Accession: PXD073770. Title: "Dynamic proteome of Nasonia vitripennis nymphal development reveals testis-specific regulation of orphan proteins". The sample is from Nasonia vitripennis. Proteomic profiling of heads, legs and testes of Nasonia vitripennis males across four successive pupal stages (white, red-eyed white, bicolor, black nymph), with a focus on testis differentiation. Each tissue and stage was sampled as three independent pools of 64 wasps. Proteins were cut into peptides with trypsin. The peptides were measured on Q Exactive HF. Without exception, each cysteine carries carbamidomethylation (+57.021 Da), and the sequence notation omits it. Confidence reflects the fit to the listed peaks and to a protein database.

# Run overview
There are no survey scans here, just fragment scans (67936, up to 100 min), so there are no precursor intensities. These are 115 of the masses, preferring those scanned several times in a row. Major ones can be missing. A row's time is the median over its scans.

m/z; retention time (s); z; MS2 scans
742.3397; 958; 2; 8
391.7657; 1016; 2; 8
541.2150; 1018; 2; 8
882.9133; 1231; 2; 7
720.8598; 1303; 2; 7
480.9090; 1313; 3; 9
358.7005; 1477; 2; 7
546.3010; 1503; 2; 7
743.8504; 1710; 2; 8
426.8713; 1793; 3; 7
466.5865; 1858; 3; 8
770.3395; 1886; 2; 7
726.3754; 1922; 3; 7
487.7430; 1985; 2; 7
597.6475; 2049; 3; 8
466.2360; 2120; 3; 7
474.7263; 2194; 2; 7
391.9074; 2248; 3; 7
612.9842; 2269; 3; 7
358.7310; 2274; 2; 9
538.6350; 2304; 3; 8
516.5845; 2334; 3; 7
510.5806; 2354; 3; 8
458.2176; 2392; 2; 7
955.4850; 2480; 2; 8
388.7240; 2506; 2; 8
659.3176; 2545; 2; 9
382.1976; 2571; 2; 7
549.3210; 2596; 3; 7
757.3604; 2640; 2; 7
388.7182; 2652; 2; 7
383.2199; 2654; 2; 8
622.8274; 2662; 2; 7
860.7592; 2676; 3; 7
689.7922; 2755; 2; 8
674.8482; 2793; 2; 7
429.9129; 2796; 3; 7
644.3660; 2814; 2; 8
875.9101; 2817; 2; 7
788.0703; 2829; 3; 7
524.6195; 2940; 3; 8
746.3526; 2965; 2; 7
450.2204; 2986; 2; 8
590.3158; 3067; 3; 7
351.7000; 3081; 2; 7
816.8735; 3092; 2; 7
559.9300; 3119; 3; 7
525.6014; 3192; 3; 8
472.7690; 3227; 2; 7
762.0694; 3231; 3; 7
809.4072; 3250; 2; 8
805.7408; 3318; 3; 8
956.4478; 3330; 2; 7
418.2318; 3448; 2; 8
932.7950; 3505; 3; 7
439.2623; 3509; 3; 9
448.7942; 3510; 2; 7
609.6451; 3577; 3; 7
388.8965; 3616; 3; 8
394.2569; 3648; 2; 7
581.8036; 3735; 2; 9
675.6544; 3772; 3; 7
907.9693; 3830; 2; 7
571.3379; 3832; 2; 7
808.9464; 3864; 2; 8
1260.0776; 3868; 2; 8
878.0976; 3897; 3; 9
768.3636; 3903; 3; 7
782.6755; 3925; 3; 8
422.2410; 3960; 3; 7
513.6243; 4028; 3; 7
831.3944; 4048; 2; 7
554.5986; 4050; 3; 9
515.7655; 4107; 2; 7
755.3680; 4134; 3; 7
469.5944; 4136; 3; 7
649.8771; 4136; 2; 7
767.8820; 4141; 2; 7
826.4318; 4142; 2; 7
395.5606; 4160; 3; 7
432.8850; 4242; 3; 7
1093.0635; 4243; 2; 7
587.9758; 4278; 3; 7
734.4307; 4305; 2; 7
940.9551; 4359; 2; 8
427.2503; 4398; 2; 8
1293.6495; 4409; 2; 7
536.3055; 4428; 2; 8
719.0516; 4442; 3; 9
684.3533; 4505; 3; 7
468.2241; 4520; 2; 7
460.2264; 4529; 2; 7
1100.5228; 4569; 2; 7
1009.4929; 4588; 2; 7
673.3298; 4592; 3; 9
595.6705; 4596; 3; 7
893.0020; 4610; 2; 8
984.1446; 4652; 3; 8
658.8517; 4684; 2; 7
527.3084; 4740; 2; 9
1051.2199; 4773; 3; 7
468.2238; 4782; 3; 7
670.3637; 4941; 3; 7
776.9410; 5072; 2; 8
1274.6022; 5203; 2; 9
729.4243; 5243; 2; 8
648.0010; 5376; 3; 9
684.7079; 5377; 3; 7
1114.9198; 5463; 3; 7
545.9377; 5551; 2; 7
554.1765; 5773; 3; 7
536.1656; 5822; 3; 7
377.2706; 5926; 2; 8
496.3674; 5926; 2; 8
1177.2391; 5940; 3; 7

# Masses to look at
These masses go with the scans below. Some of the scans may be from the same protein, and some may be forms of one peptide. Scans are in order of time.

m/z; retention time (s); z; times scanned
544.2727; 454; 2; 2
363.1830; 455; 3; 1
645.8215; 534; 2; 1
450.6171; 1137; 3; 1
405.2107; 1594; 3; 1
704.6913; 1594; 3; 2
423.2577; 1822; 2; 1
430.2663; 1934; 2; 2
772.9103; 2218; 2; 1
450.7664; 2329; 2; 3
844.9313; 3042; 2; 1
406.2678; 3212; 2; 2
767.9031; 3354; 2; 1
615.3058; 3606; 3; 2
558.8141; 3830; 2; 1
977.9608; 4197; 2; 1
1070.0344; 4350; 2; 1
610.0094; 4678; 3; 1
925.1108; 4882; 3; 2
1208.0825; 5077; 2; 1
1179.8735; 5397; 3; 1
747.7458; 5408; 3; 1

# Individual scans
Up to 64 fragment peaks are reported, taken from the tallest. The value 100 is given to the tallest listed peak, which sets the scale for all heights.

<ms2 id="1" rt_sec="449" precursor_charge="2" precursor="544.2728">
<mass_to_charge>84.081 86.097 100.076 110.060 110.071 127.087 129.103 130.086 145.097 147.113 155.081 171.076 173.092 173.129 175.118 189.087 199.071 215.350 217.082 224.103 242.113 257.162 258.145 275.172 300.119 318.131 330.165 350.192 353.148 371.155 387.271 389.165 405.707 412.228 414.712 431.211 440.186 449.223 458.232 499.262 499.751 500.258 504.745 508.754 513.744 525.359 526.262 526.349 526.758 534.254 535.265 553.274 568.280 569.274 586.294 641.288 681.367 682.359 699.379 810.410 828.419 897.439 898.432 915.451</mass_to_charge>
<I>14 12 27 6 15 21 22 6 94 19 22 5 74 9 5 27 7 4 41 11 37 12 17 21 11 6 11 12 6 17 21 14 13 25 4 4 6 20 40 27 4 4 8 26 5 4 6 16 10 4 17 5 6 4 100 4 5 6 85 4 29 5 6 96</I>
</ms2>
Plausible peptides:
1. ATSELSSHQK | 0.99
Protein: Proteasome subunit alpha type (100118637, A0A7M7GCB5)
Peak annotations:
ion	m/z
y5	586.294
y8	915.451
a2	145.097
y6	699.379
b2	173.092
internal-SE	217.082
y8++	458.232
b3-H2O	242.113
y7	828.419
internal-TS	189.087
y4	499.262
y9++	508.754
y3	412.228
y1-H2O	129.103
b2-H2O	155.081
y2	275.172
y8-H2O++	449.223
y1	147.113
b4-H2O	371.155
p-H2O++	535.265
y2-NH3	258.145
immonium H	110.071
b4	389.165
immonium K-NH3	84.081
y7-H2O++	405.707
y2-H2O	257.162
y6++	350.192
immonium L/I	86.097
internal-TSE-H2O	300.119
internal-SEL	330.165
internal-SE-H2O	199.071
y5-H2O	568.280
y8-NH3	898.432
internal-TSE	318.131
internal-SSHQ	440.186
y1-NH3	130.086
y6-H2O	681.367
internal-TS-H2O	171.076
y8-H2O	897.439
y7-H2O	810.410
y7++	414.712
internal-TSEL	431.211
y9-H2O++	499.751

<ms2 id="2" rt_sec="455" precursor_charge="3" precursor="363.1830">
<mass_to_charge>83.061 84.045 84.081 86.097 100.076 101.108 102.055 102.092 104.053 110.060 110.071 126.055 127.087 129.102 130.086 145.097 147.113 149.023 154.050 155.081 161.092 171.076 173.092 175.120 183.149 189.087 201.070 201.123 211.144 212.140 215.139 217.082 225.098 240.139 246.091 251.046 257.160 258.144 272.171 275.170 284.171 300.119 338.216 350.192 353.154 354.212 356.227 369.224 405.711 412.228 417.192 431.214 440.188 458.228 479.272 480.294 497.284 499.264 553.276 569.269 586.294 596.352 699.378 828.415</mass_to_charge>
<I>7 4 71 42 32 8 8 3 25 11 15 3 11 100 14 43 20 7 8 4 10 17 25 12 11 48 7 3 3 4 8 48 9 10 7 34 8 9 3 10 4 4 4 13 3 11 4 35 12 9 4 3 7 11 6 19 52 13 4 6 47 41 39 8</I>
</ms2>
Same neutral mass as scan 1, at another charge and at about the same time. The peaks in common include that scan's y2, y3, y4, y5, y6, y6++, y7 and y8++.
Plausible peptides:
1. ATSELSSHQK | 0.99
Protein: Proteasome subunit alpha type (100118637, A0A7M7GCB5)
Peak annotations:
ion	m/z
y1-H2O	129.102
immonium K-NH3	84.081
y5	586.294
a2	145.097
immonium L/I	86.097
y6	699.378
b2	173.092
y1	147.113
immonium H	110.071
y1-NH3	130.086
y4	499.264
y6++	350.192
y7-H2O++	405.711
y8++	458.228
y2	275.170
y2-NH3	258.144
y3	412.228
immonium K	101.108
immonium E	102.055
y2-H2O	257.160
y7	828.415
internal-SSHQ	440.188
y5-NH3	569.269
b2-H2O	155.081
immonium E-H2O	84.045
internal-SHQ	353.154
internal-TSEL	431.214

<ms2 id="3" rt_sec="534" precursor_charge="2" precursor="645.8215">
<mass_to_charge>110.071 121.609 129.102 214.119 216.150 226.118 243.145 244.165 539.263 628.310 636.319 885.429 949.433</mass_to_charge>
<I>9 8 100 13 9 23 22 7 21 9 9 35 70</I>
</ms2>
Plausible peptides:
1. VNKPSSEM[+15.9949]GTPK | 0.90
Protein: Transforming acidic coiled-coil-containing protein C-terminal domain-containing protein (100114802, A0A7M7LSB7)
Peak annotations:
ion	m/z
y1-H2O	129.102
y9	949.433
y9-CH4SO	885.429
y10++	539.263
b2	214.119
y2	244.165

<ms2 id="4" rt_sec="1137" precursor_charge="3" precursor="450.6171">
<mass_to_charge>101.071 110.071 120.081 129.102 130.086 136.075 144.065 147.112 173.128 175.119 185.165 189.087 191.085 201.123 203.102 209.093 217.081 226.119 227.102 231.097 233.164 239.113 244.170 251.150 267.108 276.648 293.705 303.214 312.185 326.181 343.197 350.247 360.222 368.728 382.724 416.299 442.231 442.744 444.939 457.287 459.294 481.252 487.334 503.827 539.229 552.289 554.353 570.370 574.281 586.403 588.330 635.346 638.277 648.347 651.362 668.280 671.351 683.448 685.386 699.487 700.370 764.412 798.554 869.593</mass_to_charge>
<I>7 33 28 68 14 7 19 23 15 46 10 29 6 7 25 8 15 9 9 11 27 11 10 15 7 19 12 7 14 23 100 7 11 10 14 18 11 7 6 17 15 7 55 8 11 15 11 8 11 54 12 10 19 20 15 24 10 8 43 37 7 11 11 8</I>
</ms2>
Plausible peptides:
1. NKTHAVIVALKR | 0.99
Protein: Proteasome subunit alpha type (100118637, A0A7M7GCB5)
Peak annotations:
ion	m/z
y4	487.334
y5	586.403
y1	175.119
y6	699.487
immonium H	110.071
b6++	326.181
b5++	276.648
y3	416.299
b5	552.289
b6	651.362
b7++	382.724
y5++	293.705
y7	798.554
y10++	554.353
y4++	244.170
b2-NH3	226.119
y8	869.593
y9++	503.827
y6++	350.247
b4	481.252
y2	303.214
p-NH3+++	444.939

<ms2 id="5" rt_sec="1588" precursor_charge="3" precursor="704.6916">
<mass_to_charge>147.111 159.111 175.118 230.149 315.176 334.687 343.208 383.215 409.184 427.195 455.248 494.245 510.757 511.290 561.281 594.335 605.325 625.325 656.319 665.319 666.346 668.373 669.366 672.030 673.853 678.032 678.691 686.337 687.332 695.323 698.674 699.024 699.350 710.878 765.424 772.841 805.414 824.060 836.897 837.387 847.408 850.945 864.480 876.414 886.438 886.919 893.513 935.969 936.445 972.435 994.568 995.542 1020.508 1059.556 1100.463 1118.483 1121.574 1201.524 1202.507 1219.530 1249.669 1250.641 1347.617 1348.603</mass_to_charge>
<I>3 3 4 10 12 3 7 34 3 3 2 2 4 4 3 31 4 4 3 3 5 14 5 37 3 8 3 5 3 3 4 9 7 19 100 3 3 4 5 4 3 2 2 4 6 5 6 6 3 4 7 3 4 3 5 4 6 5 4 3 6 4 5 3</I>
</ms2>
Plausible peptides: unassigned

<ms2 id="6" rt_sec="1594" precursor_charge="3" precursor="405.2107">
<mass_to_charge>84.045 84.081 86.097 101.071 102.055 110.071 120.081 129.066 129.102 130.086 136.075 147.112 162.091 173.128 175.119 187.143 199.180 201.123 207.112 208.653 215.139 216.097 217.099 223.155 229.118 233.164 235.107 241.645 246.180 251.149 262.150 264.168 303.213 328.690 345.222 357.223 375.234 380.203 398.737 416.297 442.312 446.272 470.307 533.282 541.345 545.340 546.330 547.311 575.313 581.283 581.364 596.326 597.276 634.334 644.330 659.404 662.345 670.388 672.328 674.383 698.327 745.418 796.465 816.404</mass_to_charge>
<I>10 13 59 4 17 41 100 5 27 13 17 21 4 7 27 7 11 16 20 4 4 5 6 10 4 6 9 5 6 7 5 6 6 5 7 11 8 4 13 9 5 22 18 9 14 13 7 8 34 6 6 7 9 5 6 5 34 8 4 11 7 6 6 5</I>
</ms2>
Plausible peptides:
1. HLFGYGGHAVR | 0.99
Protein: Large ribosomal subunit protein uL29m (100118374, A0A7M7G7E1)
Peak annotations:
ion	m/z
immonium F	120.081
immonium L/I	86.097
immonium H	110.071
y1	175.119
immonium Y	136.075
a2	223.155
b2	251.149
y3	345.222
y6	596.326
y8	816.404
y4++	241.645
y7++	380.203
Further peaks fit a co-eluting peptide: RVTLAEELKR [z=3] - y2 303.213, b3 357.223, y3 416.297, b4 470.307, b5 541.345, y4 545.340, b6 670.388, y5 674.383, y6 745.418

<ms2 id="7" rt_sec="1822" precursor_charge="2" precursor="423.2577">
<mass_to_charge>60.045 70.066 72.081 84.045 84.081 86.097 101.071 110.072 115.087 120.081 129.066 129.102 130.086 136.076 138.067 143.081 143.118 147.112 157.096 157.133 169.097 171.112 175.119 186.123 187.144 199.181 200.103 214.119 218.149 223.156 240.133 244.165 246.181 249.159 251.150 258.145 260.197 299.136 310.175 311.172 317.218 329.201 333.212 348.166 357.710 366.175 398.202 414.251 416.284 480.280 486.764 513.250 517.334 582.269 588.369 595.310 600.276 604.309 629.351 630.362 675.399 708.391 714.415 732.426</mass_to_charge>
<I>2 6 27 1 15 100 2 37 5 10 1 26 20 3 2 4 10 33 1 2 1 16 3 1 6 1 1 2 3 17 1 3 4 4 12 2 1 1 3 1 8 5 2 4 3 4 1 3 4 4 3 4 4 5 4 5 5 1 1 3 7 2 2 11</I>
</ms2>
Plausible peptides:
1. LGSATVGLK | 0.99
Protein: Proteasome subunit alpha type (100118637, A0A7M7GCB5)
Peak annotations:
ion	m/z
immonium L/I	86.097
y1	147.112
immonium V	72.081
y1-H2O	129.102
y1-NH3	130.086
b2	171.112
immonium K-NH3	84.081
y8	732.426
a2	143.118
y3	317.218
y7	675.399
y7-H2O++	329.201
y5	517.334
y4	416.284
y6	588.369
p-H2O++	414.251
y8-H2O++	357.710
immonium S	60.045
b3	258.145
y8-H2O	714.415
y2	260.197
internal-VG	157.096
b3-H2O	240.133
b4-H2O	311.172
Further peaks fit a co-eluting peptide: HIDFSVK [z=2] - y2 246.181, b2 251.150, y3 333.212, b3 366.175, y4 480.280, y5 595.310, b5 600.276, y6 708.391

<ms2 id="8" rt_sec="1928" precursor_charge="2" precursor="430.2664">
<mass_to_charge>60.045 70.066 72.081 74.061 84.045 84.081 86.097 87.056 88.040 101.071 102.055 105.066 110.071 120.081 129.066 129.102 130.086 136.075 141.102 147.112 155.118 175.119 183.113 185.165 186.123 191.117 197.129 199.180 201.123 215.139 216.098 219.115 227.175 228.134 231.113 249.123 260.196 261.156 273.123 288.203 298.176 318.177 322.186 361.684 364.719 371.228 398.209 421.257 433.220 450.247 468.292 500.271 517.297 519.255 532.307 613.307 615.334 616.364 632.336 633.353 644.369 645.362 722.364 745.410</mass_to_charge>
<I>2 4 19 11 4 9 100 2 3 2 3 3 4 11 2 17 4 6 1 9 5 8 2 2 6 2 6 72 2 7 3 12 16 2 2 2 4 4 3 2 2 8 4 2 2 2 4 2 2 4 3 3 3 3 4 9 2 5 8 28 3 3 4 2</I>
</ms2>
Plausible peptides:
1. LITTLGNK | 0.99
Protein: Proteasome subunit alpha type (100118637, A0A7M7GCB5)
Peak annotations:
ion	m/z
immonium L/I	86.097
a2	199.180
y6	633.353
y1-H2O	129.102
b2	227.175
immonium T	74.061
immonium K-NH3	84.081
y1	147.112
y3	318.177
internal-IT	215.139
internal-IT-H2O	197.129
y5	532.307
y2	261.156
y1-NH3	130.086
p-H2O++	421.257
y7-H2O++	364.719
immonium N	87.056

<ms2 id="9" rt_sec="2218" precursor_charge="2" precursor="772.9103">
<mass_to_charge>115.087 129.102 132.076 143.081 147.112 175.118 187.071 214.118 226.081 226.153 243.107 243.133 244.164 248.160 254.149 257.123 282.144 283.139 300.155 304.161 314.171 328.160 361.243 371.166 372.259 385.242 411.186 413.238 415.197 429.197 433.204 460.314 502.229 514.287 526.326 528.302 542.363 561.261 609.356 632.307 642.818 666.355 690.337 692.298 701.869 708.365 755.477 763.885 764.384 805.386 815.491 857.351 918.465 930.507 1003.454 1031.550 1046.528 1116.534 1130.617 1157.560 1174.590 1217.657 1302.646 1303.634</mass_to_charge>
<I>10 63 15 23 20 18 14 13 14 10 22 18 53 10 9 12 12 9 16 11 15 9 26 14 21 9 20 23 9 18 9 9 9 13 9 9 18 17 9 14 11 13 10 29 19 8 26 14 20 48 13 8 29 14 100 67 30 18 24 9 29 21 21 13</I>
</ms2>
Plausible peptides:
1. AAANSVTDCIGLKPK | 0.99
Protein: Transmembrane protein 256 homolog (A0A7M7IQN5)
Peak annotations:
ion	m/z
b10	1003.454
y9	1031.550
y1-H2O	129.102
y2	244.164
y10	1130.617
b2	143.081
y11	1217.657
y3	372.259
p-NH3++	764.384
y1	147.112
y13++	701.869
y5	542.363
y8	930.507
b3	214.118
y12++	666.355
internal-AAN	257.123
b13-NH3++	642.818
a2	115.087
y2-H2O	226.153
b5	415.197
b4	328.160
Further peaks fit a co-eluting peptide: NQQQQILMQEER [z=2] - y1 175.118, b2 243.107, y2 304.161, b3 371.166, y3 433.204, y4 561.261, y5 692.298, y6 805.386, y7 918.465, y8 1046.528, y9 1174.590, y10 1302.646

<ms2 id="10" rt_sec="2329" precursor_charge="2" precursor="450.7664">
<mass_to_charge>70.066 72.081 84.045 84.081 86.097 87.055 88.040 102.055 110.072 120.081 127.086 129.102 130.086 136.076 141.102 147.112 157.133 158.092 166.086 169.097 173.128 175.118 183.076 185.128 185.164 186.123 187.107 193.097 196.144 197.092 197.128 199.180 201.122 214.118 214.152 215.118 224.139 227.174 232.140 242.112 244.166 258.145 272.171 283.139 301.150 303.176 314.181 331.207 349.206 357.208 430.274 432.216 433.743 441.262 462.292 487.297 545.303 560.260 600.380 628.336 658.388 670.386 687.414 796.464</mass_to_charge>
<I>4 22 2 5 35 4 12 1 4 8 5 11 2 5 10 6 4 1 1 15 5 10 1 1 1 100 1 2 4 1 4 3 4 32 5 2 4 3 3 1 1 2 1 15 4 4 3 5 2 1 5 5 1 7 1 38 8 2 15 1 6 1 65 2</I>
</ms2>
Plausible peptides:
1. NVSIGVVGR | 0.99
Protein: Proteasome subunit alpha type (100118637, A0A7M7GCB5)
Peak annotations:
ion	m/z
a2	186.123
y7	687.414
y5	487.297
immonium L/I	86.097
b2	214.118
immonium V	72.081
b3-H2O	283.139
y6	600.380
internal-VS-H2O	169.097
y1	175.118
y4	430.274
y3	331.207
internal-SI-CO	173.128
internal-SI	201.122
a1	87.055
b3	301.150
y3-NH3	314.181
y2	232.140
internal-SIG	258.145
b2-NH3	197.092
y1-NH3	158.092
internal-VS	187.107
y7-NH3	670.386

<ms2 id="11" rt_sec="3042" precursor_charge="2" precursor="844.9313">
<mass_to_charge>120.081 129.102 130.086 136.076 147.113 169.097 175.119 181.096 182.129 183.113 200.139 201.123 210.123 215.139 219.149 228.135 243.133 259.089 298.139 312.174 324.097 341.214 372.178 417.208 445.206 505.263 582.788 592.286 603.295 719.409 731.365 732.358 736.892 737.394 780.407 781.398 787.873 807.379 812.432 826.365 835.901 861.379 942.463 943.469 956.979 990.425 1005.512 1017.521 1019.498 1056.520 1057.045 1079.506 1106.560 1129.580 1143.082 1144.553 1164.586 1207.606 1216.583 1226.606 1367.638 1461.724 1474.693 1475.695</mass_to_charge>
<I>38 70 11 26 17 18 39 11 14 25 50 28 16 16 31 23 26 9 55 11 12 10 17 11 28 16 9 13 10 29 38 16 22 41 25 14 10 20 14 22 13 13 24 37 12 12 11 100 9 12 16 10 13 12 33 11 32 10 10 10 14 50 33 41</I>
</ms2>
Plausible peptides:
1. QVPAEFPISQSPSSSK | 0.90
Protein: Spectrin beta chain (A0A7M7QIP2)
Peak annotations:
ion	m/z
y10	1017.521
y1-H2O	129.102
internal-PAE	298.139
y14	1461.724
a2	200.139
immonium F	120.081
y14++	731.365
y11	1164.586
internal-PAEF	445.206
b2	228.135
y8	807.379
y1	147.113
b2-H2O	210.123
y5	505.263
y6	592.286
y1-NH3	130.086

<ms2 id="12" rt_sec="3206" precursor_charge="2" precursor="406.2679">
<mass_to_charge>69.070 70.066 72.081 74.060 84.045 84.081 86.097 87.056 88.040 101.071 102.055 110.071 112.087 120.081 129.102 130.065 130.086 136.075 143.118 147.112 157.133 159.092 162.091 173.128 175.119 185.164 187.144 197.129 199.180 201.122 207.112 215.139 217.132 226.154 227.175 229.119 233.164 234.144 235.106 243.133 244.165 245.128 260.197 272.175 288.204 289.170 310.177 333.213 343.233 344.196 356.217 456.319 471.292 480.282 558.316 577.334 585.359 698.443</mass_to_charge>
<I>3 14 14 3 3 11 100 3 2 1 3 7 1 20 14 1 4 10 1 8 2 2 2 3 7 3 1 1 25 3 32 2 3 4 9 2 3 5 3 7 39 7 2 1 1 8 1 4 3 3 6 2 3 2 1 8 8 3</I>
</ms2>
Plausible peptides:
1. ILELVPK | 0.99
Protein: Small ribosomal subunit protein mS35 mitochondrial conserved domain-containing protein (A0A7M7QJE4)
Peak annotations:
ion	m/z
immonium L/I	86.097
y2	244.165
a2	199.180
y1-H2O	129.102
immonium P	70.066
immonium V	72.081
immonium K-NH3	84.081
b2	227.175
y1	147.112
y5	585.359
internal-LE	243.133
b3	356.217
y2-H2O	226.154
y1-NH3	130.086
immonium E-H2O	84.045
immonium E	102.055
y3	343.233
y6	698.443
internal-LE-CO	215.139
y4	456.319
internal-VP	197.129

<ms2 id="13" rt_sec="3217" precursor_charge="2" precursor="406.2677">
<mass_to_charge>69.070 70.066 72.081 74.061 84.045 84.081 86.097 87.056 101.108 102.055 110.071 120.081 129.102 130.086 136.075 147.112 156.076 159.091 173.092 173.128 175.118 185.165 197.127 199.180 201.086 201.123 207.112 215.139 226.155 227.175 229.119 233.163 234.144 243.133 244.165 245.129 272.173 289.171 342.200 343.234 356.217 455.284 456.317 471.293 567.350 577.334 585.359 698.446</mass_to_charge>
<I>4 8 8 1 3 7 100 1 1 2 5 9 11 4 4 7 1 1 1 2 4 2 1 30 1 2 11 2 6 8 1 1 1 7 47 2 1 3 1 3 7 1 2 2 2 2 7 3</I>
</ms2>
Same precursor as scan 12 and at about the same time. Recurring here: scan 12's b2, b3, y1, y2, y3, y4, y5 and y6.
Plausible peptides:
1. ILELVPK | 0.99
Protein: Small ribosomal subunit protein mS35 mitochondrial conserved domain-containing protein (A0A7M7QJE4)
Peak annotations:
ion	m/z
immonium L/I	86.097
y2	244.165
a2	199.180
y1-H2O	129.102
immonium V	72.081
b2	227.175
immonium P	70.066
internal-LE	243.133
y5	585.359
b3	356.217
immonium K-NH3	84.081
y1	147.112
y2-H2O	226.155
y1-NH3	130.086
y3	343.234
immonium E-H2O	84.045
y6	698.446
internal-LE-CO	215.139
immonium E	102.055
y4	456.317
y5-H2O	567.350
internal-ELV	342.200
internal-LELV	455.284
immonium K	101.108
internal-VP	197.127

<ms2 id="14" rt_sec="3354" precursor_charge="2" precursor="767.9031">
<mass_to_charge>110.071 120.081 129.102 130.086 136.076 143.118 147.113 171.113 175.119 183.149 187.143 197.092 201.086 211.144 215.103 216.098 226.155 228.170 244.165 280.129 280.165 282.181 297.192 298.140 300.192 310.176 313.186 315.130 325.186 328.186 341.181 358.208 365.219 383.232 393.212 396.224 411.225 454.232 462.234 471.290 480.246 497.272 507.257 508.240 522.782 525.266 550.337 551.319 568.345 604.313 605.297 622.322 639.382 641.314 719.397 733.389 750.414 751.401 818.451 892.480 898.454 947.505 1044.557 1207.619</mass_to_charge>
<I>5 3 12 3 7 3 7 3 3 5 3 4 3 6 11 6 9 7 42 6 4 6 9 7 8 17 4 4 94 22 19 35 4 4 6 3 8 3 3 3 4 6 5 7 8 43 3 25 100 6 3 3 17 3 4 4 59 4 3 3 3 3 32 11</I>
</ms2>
Plausible peptides:
1. [+42.0106]-ATIYPEVSEVKEK | 0.99
Protein: Galactokinase (100120082, A0A7M7G1E9)
Peak annotations:
ion	m/z
y9	1044.557
b3	328.186
b3-H2O	310.176
y1-H2O	129.102
b2	215.103
y10	1207.619
y9++	522.782
a3	300.192
y1	147.113
immonium Y	136.076
y10++	604.313
b2-H2O	197.092
y6	719.397
y8	947.505
y1-NH3	130.086

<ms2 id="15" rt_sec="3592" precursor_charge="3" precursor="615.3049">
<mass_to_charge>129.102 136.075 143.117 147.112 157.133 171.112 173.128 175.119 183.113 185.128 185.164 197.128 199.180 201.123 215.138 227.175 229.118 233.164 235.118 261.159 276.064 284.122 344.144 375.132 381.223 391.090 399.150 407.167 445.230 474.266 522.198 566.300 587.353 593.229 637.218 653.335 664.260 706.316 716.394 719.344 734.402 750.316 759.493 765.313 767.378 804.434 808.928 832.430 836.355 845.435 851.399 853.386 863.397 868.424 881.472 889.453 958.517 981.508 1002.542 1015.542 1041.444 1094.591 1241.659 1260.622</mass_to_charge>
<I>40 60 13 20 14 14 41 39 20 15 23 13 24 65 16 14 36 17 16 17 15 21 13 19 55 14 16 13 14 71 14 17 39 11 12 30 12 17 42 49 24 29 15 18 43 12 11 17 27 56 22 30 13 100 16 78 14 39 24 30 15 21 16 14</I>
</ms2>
Plausible peptides:
1. LDDCVFLITNSNAPHK | 0.99
Protein: Galactokinase (100120082, A0A7M7G1E9)
Peak annotations:
ion	m/z
y8	868.424
a2	201.123
y3	381.223
y7	767.378
y1-H2O	129.102
y9	981.508
b2	229.118
y6	653.335
b6	750.316
y8-NH3	851.399
y10	1094.591
y1	147.112
internal-DCV	375.132
y5	566.300
y11	1241.659
internal-DDC	391.090
internal-DCVF	522.198
b7	863.397
b3	344.144

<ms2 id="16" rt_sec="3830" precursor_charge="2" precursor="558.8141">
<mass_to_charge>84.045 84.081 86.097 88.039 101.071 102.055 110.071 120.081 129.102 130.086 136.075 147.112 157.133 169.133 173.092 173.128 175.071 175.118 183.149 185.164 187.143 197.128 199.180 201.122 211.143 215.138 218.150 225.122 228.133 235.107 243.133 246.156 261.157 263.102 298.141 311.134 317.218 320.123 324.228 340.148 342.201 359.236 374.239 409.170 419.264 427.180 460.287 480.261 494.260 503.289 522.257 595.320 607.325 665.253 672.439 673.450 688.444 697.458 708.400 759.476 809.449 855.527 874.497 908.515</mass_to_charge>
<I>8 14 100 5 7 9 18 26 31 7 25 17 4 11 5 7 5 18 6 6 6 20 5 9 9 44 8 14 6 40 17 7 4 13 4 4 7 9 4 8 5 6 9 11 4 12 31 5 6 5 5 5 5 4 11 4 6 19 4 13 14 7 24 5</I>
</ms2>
Plausible peptides:
1. ELDSLVTIAR | 0.99
Protein: Galactokinase (100120082, A0A7M7G1E9)
Peak annotations:
ion	m/z
immonium L/I	86.097
a2	215.138
y4	460.287
y8	874.497
y1	175.118
b2	243.133
b2-H2O	225.122
y7	759.476
b4-H2O	427.180
y6	672.439
a1	102.055
immonium E-H2O	84.045
b3-H2O	340.148
y2	246.156
y3	359.236
immonium D	88.039

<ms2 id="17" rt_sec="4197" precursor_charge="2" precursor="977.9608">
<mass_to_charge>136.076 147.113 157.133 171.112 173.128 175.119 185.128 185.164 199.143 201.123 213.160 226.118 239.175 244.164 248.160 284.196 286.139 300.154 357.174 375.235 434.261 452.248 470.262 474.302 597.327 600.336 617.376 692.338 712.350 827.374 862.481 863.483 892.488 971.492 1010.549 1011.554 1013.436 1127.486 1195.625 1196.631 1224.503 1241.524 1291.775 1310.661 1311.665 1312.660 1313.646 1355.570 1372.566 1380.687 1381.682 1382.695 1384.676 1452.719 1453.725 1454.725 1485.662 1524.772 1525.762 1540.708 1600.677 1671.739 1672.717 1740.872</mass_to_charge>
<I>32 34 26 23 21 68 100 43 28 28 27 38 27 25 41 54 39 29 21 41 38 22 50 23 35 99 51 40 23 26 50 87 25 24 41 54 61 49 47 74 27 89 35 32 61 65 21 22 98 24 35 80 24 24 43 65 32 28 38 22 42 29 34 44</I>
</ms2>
Plausible peptides:
1. IAVADLMNNGEDDYSVTK | 0.99
Protein: Small ribosomal subunit protein mS35 mitochondrial conserved domain-containing protein (A0A7M7QJE4)
Peak annotations:
ion	m/z
b2	185.128
y12	1372.566
y11	1241.524
y9	1013.436
b3	284.196
b5	470.262
y10	1127.486
y14	1600.677
y2	248.160
internal-VAD	286.139
y4	434.261
y5	597.327
y1	147.113
immonium Y	136.076
y13	1485.662
internal-ADL	300.154
y11-NH3	1224.503
a2	157.133
y7	827.374
y6	712.350
b5-H2O	452.248
internal-AVAD	357.174

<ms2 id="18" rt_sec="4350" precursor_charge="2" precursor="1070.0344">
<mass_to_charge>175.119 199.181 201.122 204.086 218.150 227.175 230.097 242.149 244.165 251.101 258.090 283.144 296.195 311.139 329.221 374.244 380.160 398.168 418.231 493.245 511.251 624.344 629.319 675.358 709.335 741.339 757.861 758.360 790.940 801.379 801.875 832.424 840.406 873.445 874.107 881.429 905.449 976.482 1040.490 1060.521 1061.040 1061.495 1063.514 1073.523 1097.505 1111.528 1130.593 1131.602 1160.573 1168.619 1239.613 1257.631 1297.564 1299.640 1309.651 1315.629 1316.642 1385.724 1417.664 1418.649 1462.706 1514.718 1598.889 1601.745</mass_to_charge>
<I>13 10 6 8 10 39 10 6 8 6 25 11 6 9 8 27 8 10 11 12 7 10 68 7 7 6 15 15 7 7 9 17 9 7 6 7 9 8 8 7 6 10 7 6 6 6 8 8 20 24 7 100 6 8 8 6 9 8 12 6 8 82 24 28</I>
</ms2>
Plausible peptides:
1. LLFYSPCPPSATESAVAEAK selected as M+1 | 0.99
Protein: Transforming acidic coiled-coil-containing protein C-terminal domain-containing protein (100114802, A0A7M7LSB7)
Peak annotations:
ion	m/z
y13	1257.631
y15	1514.718
y13++	629.319
b2	227.175
y16	1601.745
b3	374.244
internal-PC	258.090
y12	1160.573
y15++ isotope	758.360
y15++	757.861
y14	1417.664
internal-FY-CO	283.144
y4	418.231
y2	218.150
a2	199.181
internal-FYS	398.168
internal-PC-CO	230.097
b5	624.344
internal-FY	311.139
b12-H2O	1316.642
y16++ isotope	801.875
y9	905.449
internal-FYS-H2O	380.160
y10	976.482
b7	881.429
y13-H2O	1239.613
p-H2O++	1060.521
y16++	801.379
y14++	709.335
y11	1063.514
y7	675.358
internal-LFYS	511.251
y2-NH3	201.122
internal-YS	251.101
internal-AVA	242.149

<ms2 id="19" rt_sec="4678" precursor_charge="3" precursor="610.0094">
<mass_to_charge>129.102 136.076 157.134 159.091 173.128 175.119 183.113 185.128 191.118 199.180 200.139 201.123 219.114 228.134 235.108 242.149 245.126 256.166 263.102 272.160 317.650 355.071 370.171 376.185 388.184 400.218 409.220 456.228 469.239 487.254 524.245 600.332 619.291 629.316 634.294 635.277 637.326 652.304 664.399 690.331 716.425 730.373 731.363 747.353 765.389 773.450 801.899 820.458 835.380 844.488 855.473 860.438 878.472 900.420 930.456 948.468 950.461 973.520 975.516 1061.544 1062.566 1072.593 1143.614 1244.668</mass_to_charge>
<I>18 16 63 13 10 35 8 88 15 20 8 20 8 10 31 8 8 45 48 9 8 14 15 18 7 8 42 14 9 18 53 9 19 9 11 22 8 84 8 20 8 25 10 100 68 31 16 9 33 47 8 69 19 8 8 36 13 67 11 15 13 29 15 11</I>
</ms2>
Plausible peptides:
1. LAALSGATAVILGAYGSHR | 0.99
Protein: Transmembrane protein 256 homolog (A0A7M7IQN5)
Peak annotations:
ion	m/z
y7	747.353
b2	185.128
y8	860.438
y9	973.520
a2	157.134
b3	256.166
y1	175.119
y10	1072.593
y6	690.331
y5	619.291
immonium Y	136.076
y11	1143.614
y4	456.228
y12	1244.668
internal-ALS	272.160
internal-LGA	242.149
Further peaks fit a co-eluting peptide: AFTKEEELLLQDFSR [z=3] - b2 219.114, y3 409.220, y4 524.245, y5 652.304, y6 765.389, b7 835.380, y7 878.472, b8 948.468, b9 1061.544

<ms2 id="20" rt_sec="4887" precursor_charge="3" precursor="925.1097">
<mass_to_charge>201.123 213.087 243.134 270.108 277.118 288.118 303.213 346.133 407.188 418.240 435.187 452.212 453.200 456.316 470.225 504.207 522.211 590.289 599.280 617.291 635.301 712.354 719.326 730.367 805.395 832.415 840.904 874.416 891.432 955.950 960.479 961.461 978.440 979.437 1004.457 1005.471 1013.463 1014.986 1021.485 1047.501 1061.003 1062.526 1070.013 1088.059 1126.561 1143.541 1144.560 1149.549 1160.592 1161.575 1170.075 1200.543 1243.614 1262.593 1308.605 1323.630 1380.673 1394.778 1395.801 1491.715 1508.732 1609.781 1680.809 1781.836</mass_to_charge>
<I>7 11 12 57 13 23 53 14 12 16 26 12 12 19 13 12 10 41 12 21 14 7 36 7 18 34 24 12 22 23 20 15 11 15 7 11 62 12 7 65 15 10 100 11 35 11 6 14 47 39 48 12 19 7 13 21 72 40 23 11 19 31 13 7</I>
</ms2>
Plausible peptides:
1. GTEFSILDETATQGYLSQIEGDDKR | 0.99
Protein: Proteasome subunit alpha type (100118637, A0A7M7GCB5)
Peak annotations:
ion	m/z
y19++	1070.013
y12	1380.673
y9	1047.501
y18++	1013.463
b3-H2O	270.108
y2	303.213
y21++	1170.075
y10	1160.592
y5	590.289
y21-NH3++	1161.575
y6	719.326
y20++	1126.561
y7	832.415
y14	1609.781
b4	435.187
y15++	840.904
b3	288.118
y17++	955.950
y16++	891.432
y11	1323.630
b6-H2O	617.291
y8	960.479
y13	1508.732
y22++	1243.614
y14++	805.395
y3	418.240
y19-H2O++	1061.003
b6	635.301
y15	1680.809
internal-EF	277.118
b5-H2O	504.207
internal-IE	243.134
y13-NH3	1491.715
b5	522.211
internal-SI	201.123
y18-H2O++	1004.457
b7-H2O	730.367
y16	1781.836

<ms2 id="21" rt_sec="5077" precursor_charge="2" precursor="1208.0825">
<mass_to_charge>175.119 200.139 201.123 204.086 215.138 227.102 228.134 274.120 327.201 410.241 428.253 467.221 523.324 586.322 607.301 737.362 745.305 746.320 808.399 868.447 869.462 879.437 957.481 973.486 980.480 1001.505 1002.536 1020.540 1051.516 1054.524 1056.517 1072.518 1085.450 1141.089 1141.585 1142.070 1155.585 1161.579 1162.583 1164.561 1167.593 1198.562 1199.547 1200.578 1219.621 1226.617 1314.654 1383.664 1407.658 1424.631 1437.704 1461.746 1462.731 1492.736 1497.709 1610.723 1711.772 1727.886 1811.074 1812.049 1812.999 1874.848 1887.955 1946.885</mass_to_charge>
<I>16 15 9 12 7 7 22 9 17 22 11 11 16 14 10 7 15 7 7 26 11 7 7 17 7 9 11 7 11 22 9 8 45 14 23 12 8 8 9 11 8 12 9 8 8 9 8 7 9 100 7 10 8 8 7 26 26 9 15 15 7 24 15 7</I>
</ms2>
Plausible peptides:
1. NLVTIYTWPEIPQDYDYER | 0.99
Protein: Small ribosomal subunit protein mS35 mitochondrial conserved domain-containing protein (A0A7M7QJE4)
Peak annotations:
ion	m/z
y11	1424.631
y8	1085.450
y12	1610.723
y13	1711.772
y14	1874.848
b4-H2O	410.241
b2	228.134
b3	327.201
y1	175.119
b5-H2O	523.324
y5	745.305
a2	200.139
y18-H2O++	1142.070
b4	428.253
y3	467.221
p-NH3++	1199.547
internal-VT	201.123
b10-NH3	1200.578
internal-TI	215.138
internal-PE	227.102

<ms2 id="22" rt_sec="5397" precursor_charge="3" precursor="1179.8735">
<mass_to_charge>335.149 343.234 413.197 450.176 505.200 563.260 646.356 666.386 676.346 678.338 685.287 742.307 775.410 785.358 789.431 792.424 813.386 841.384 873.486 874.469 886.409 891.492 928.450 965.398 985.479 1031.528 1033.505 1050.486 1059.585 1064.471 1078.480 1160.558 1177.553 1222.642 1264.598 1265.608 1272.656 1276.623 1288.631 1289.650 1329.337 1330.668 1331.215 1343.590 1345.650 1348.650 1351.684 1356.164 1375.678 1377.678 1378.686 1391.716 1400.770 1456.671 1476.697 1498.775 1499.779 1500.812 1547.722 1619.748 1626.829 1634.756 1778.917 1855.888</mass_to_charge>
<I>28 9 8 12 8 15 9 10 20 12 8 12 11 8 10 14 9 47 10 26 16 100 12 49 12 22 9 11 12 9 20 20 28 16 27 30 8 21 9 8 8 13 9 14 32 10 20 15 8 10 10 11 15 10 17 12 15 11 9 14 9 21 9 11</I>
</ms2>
Plausible peptides:
1. AEHEFAGVPCGIMDQFISAMGQEGNALLLDCR selected as M+1 | 0.85
Protein: Galactokinase (100120082, A0A7M7G1E9)
Peak annotations:
ion	m/z
b8	841.384
y12	1345.650
y2	335.149
y9	1031.528
y15	1634.756
y10	1160.558
y5	676.346
y13	1476.697
y4	563.260
y3	450.176
b7	742.307
y6	789.431
a8	813.386
y14	1547.722
y11	1288.631
b6	685.287

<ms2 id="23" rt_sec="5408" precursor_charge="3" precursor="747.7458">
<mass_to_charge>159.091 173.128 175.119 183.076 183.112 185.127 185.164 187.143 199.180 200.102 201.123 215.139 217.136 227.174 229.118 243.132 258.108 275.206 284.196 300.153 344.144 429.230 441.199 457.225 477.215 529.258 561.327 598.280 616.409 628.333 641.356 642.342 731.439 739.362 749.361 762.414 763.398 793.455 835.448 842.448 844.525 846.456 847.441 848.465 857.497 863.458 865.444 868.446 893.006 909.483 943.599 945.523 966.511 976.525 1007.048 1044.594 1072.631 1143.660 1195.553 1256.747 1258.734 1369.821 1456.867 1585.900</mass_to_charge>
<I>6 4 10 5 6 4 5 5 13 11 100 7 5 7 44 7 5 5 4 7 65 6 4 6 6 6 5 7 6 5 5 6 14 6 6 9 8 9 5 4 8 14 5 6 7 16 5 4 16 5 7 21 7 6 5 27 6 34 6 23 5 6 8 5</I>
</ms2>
Plausible peptides:
1. DLDIAQESLIVVVDEVVEKK | 0.99
Protein: Transforming acidic coiled-coil-containing protein C-terminal domain-containing protein (100114802, A0A7M7LSB7)
Peak annotations:
ion	m/z
a2	201.123
b3	344.144
b2	229.118
y10	1143.660
y9	1044.594
y11	1256.747
y8	945.523
y16++	893.006
y6	731.439
y7	846.456
internal-LI-CO	199.180
internal-AQ	200.102
y14++	793.455
y13	1456.867
internal-DIA	300.153
y15++	857.497
internal-LI	227.174
b4	457.225
y12	1369.821
y15-H2O++	848.465
a4	429.230
y18++	1007.048
internal-QE	258.108
y2	275.206
y14	1585.900
internal-IA	185.127

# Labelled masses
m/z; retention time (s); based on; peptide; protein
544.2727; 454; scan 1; ATSELSSHQK; Proteasome subunit alpha type (A0A7M7GCB5)
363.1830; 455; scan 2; ATSELSSHQK; Proteasome subunit alpha type (A0A7M7GCB5)
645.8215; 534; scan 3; VNKPSSEM[+15.9949]GTPK; Transforming acidic coiled-coil-containing protein C-terminal domain-containing protein (A0A7M7LSB7)
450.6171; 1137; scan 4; NKTHAVIVALKR; Proteasome subunit alpha type (A0A7M7GCB5)
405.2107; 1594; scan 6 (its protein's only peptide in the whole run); HLFGYGGHAVR; Large ribosomal subunit protein uL29m (A0A7M7G7E1) (rests on one peptide)
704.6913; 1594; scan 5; no label; -
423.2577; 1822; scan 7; LGSATVGLK; Proteasome subunit alpha type (A0A7M7GCB5)
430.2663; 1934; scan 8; LITTLGNK; Proteasome subunit alpha type (A0A7M7GCB5)
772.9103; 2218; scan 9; AAANSVTDCIGLKPK; Transmembrane protein 256 homolog (A0A7M7IQN5)
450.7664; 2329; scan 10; NVSIGVVGR; Proteasome subunit alpha type (A0A7M7GCB5)
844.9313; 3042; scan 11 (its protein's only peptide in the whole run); QVPAEFPISQSPSSSK; Spectrin beta chain (A0A7M7QIP2) (rests on one peptide)
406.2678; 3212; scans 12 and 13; ILELVPK; Small ribosomal subunit protein mS35 mitochondrial conserved domain-containing protein (A0A7M7QJE4)
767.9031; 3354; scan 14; [+42.0106]-ATIYPEVSEVKEK; Galactokinase (A0A7M7G1E9)
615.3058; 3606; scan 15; LDDCVFLITNSNAPHK; Galactokinase (A0A7M7G1E9)
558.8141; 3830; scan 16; ELDSLVTIAR; Galactokinase (A0A7M7G1E9)
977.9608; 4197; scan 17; IAVADLMNNGEDDYSVTK; Small ribosomal subunit protein mS35 mitochondrial conserved domain-containing protein (A0A7M7QJE4)
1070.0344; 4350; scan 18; LLFYSPCPPSATESAVAEAK selected as M+1; Transforming acidic coiled-coil-containing protein C-terminal domain-containing protein (A0A7M7LSB7)
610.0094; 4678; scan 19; LAALSGATAVILGAYGSHR; Transmembrane protein 256 homolog (A0A7M7IQN5)
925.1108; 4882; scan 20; GTEFSILDETATQGYLSQIEGDDKR; Proteasome subunit alpha type (A0A7M7GCB5)
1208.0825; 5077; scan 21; NLVTIYTWPEIPQDYDYER; Small ribosomal subunit protein mS35 mitochondrial conserved domain-containing protein (A0A7M7QJE4)
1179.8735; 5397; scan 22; AEHEFAGVPCGIMDQFISAMGQEGNALLLDCR selected as M+1; Galactokinase (A0A7M7G1E9)
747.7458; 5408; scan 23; DLDIAQESLIVVVDEVVEKK; Transforming acidic coiled-coil-containing protein C-terminal domain-containing protein (A0A7M7LSB7)

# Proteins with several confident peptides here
- Scans 1, 2, 4, 7, 8, 10 and 20: 6 peptides of Proteasome subunit alpha type (100118637, A0A7M7GCB5). These scans cover residues 31-61, 108-115 and 209-242 of its 285 residues.
- Scans 3, 18 and 23: 3 peptides of Transforming acidic coiled-coil-containing protein C-terminal domain-containing protein (100114802, A0A7M7LSB7). These scans cover residues 297-316, 812-823 and 834-853 of its 1102 residues.
- Scans 9 and 19: 2 peptides of Transmembrane protein 256 homolog (A0A7M7IQN5). These scans cover residues 57-71 and 97-115 of its 202 residues.
- Scans 12, 13, 17 and 21: 3 peptides of Small ribosomal subunit protein mS35 mitochondrial conserved domain-containing protein (A0A7M7QJE4). These scans cover residues 48-54, 277-295 and 304-321 of its 343 residues.
- Scans 14, 15, 16 and 22: 4 peptides of Galactokinase (100120082, A0A7M7G1E9). These scans cover residues 2-14, 171-202, 214-229 and 324-333 of its 392 residues.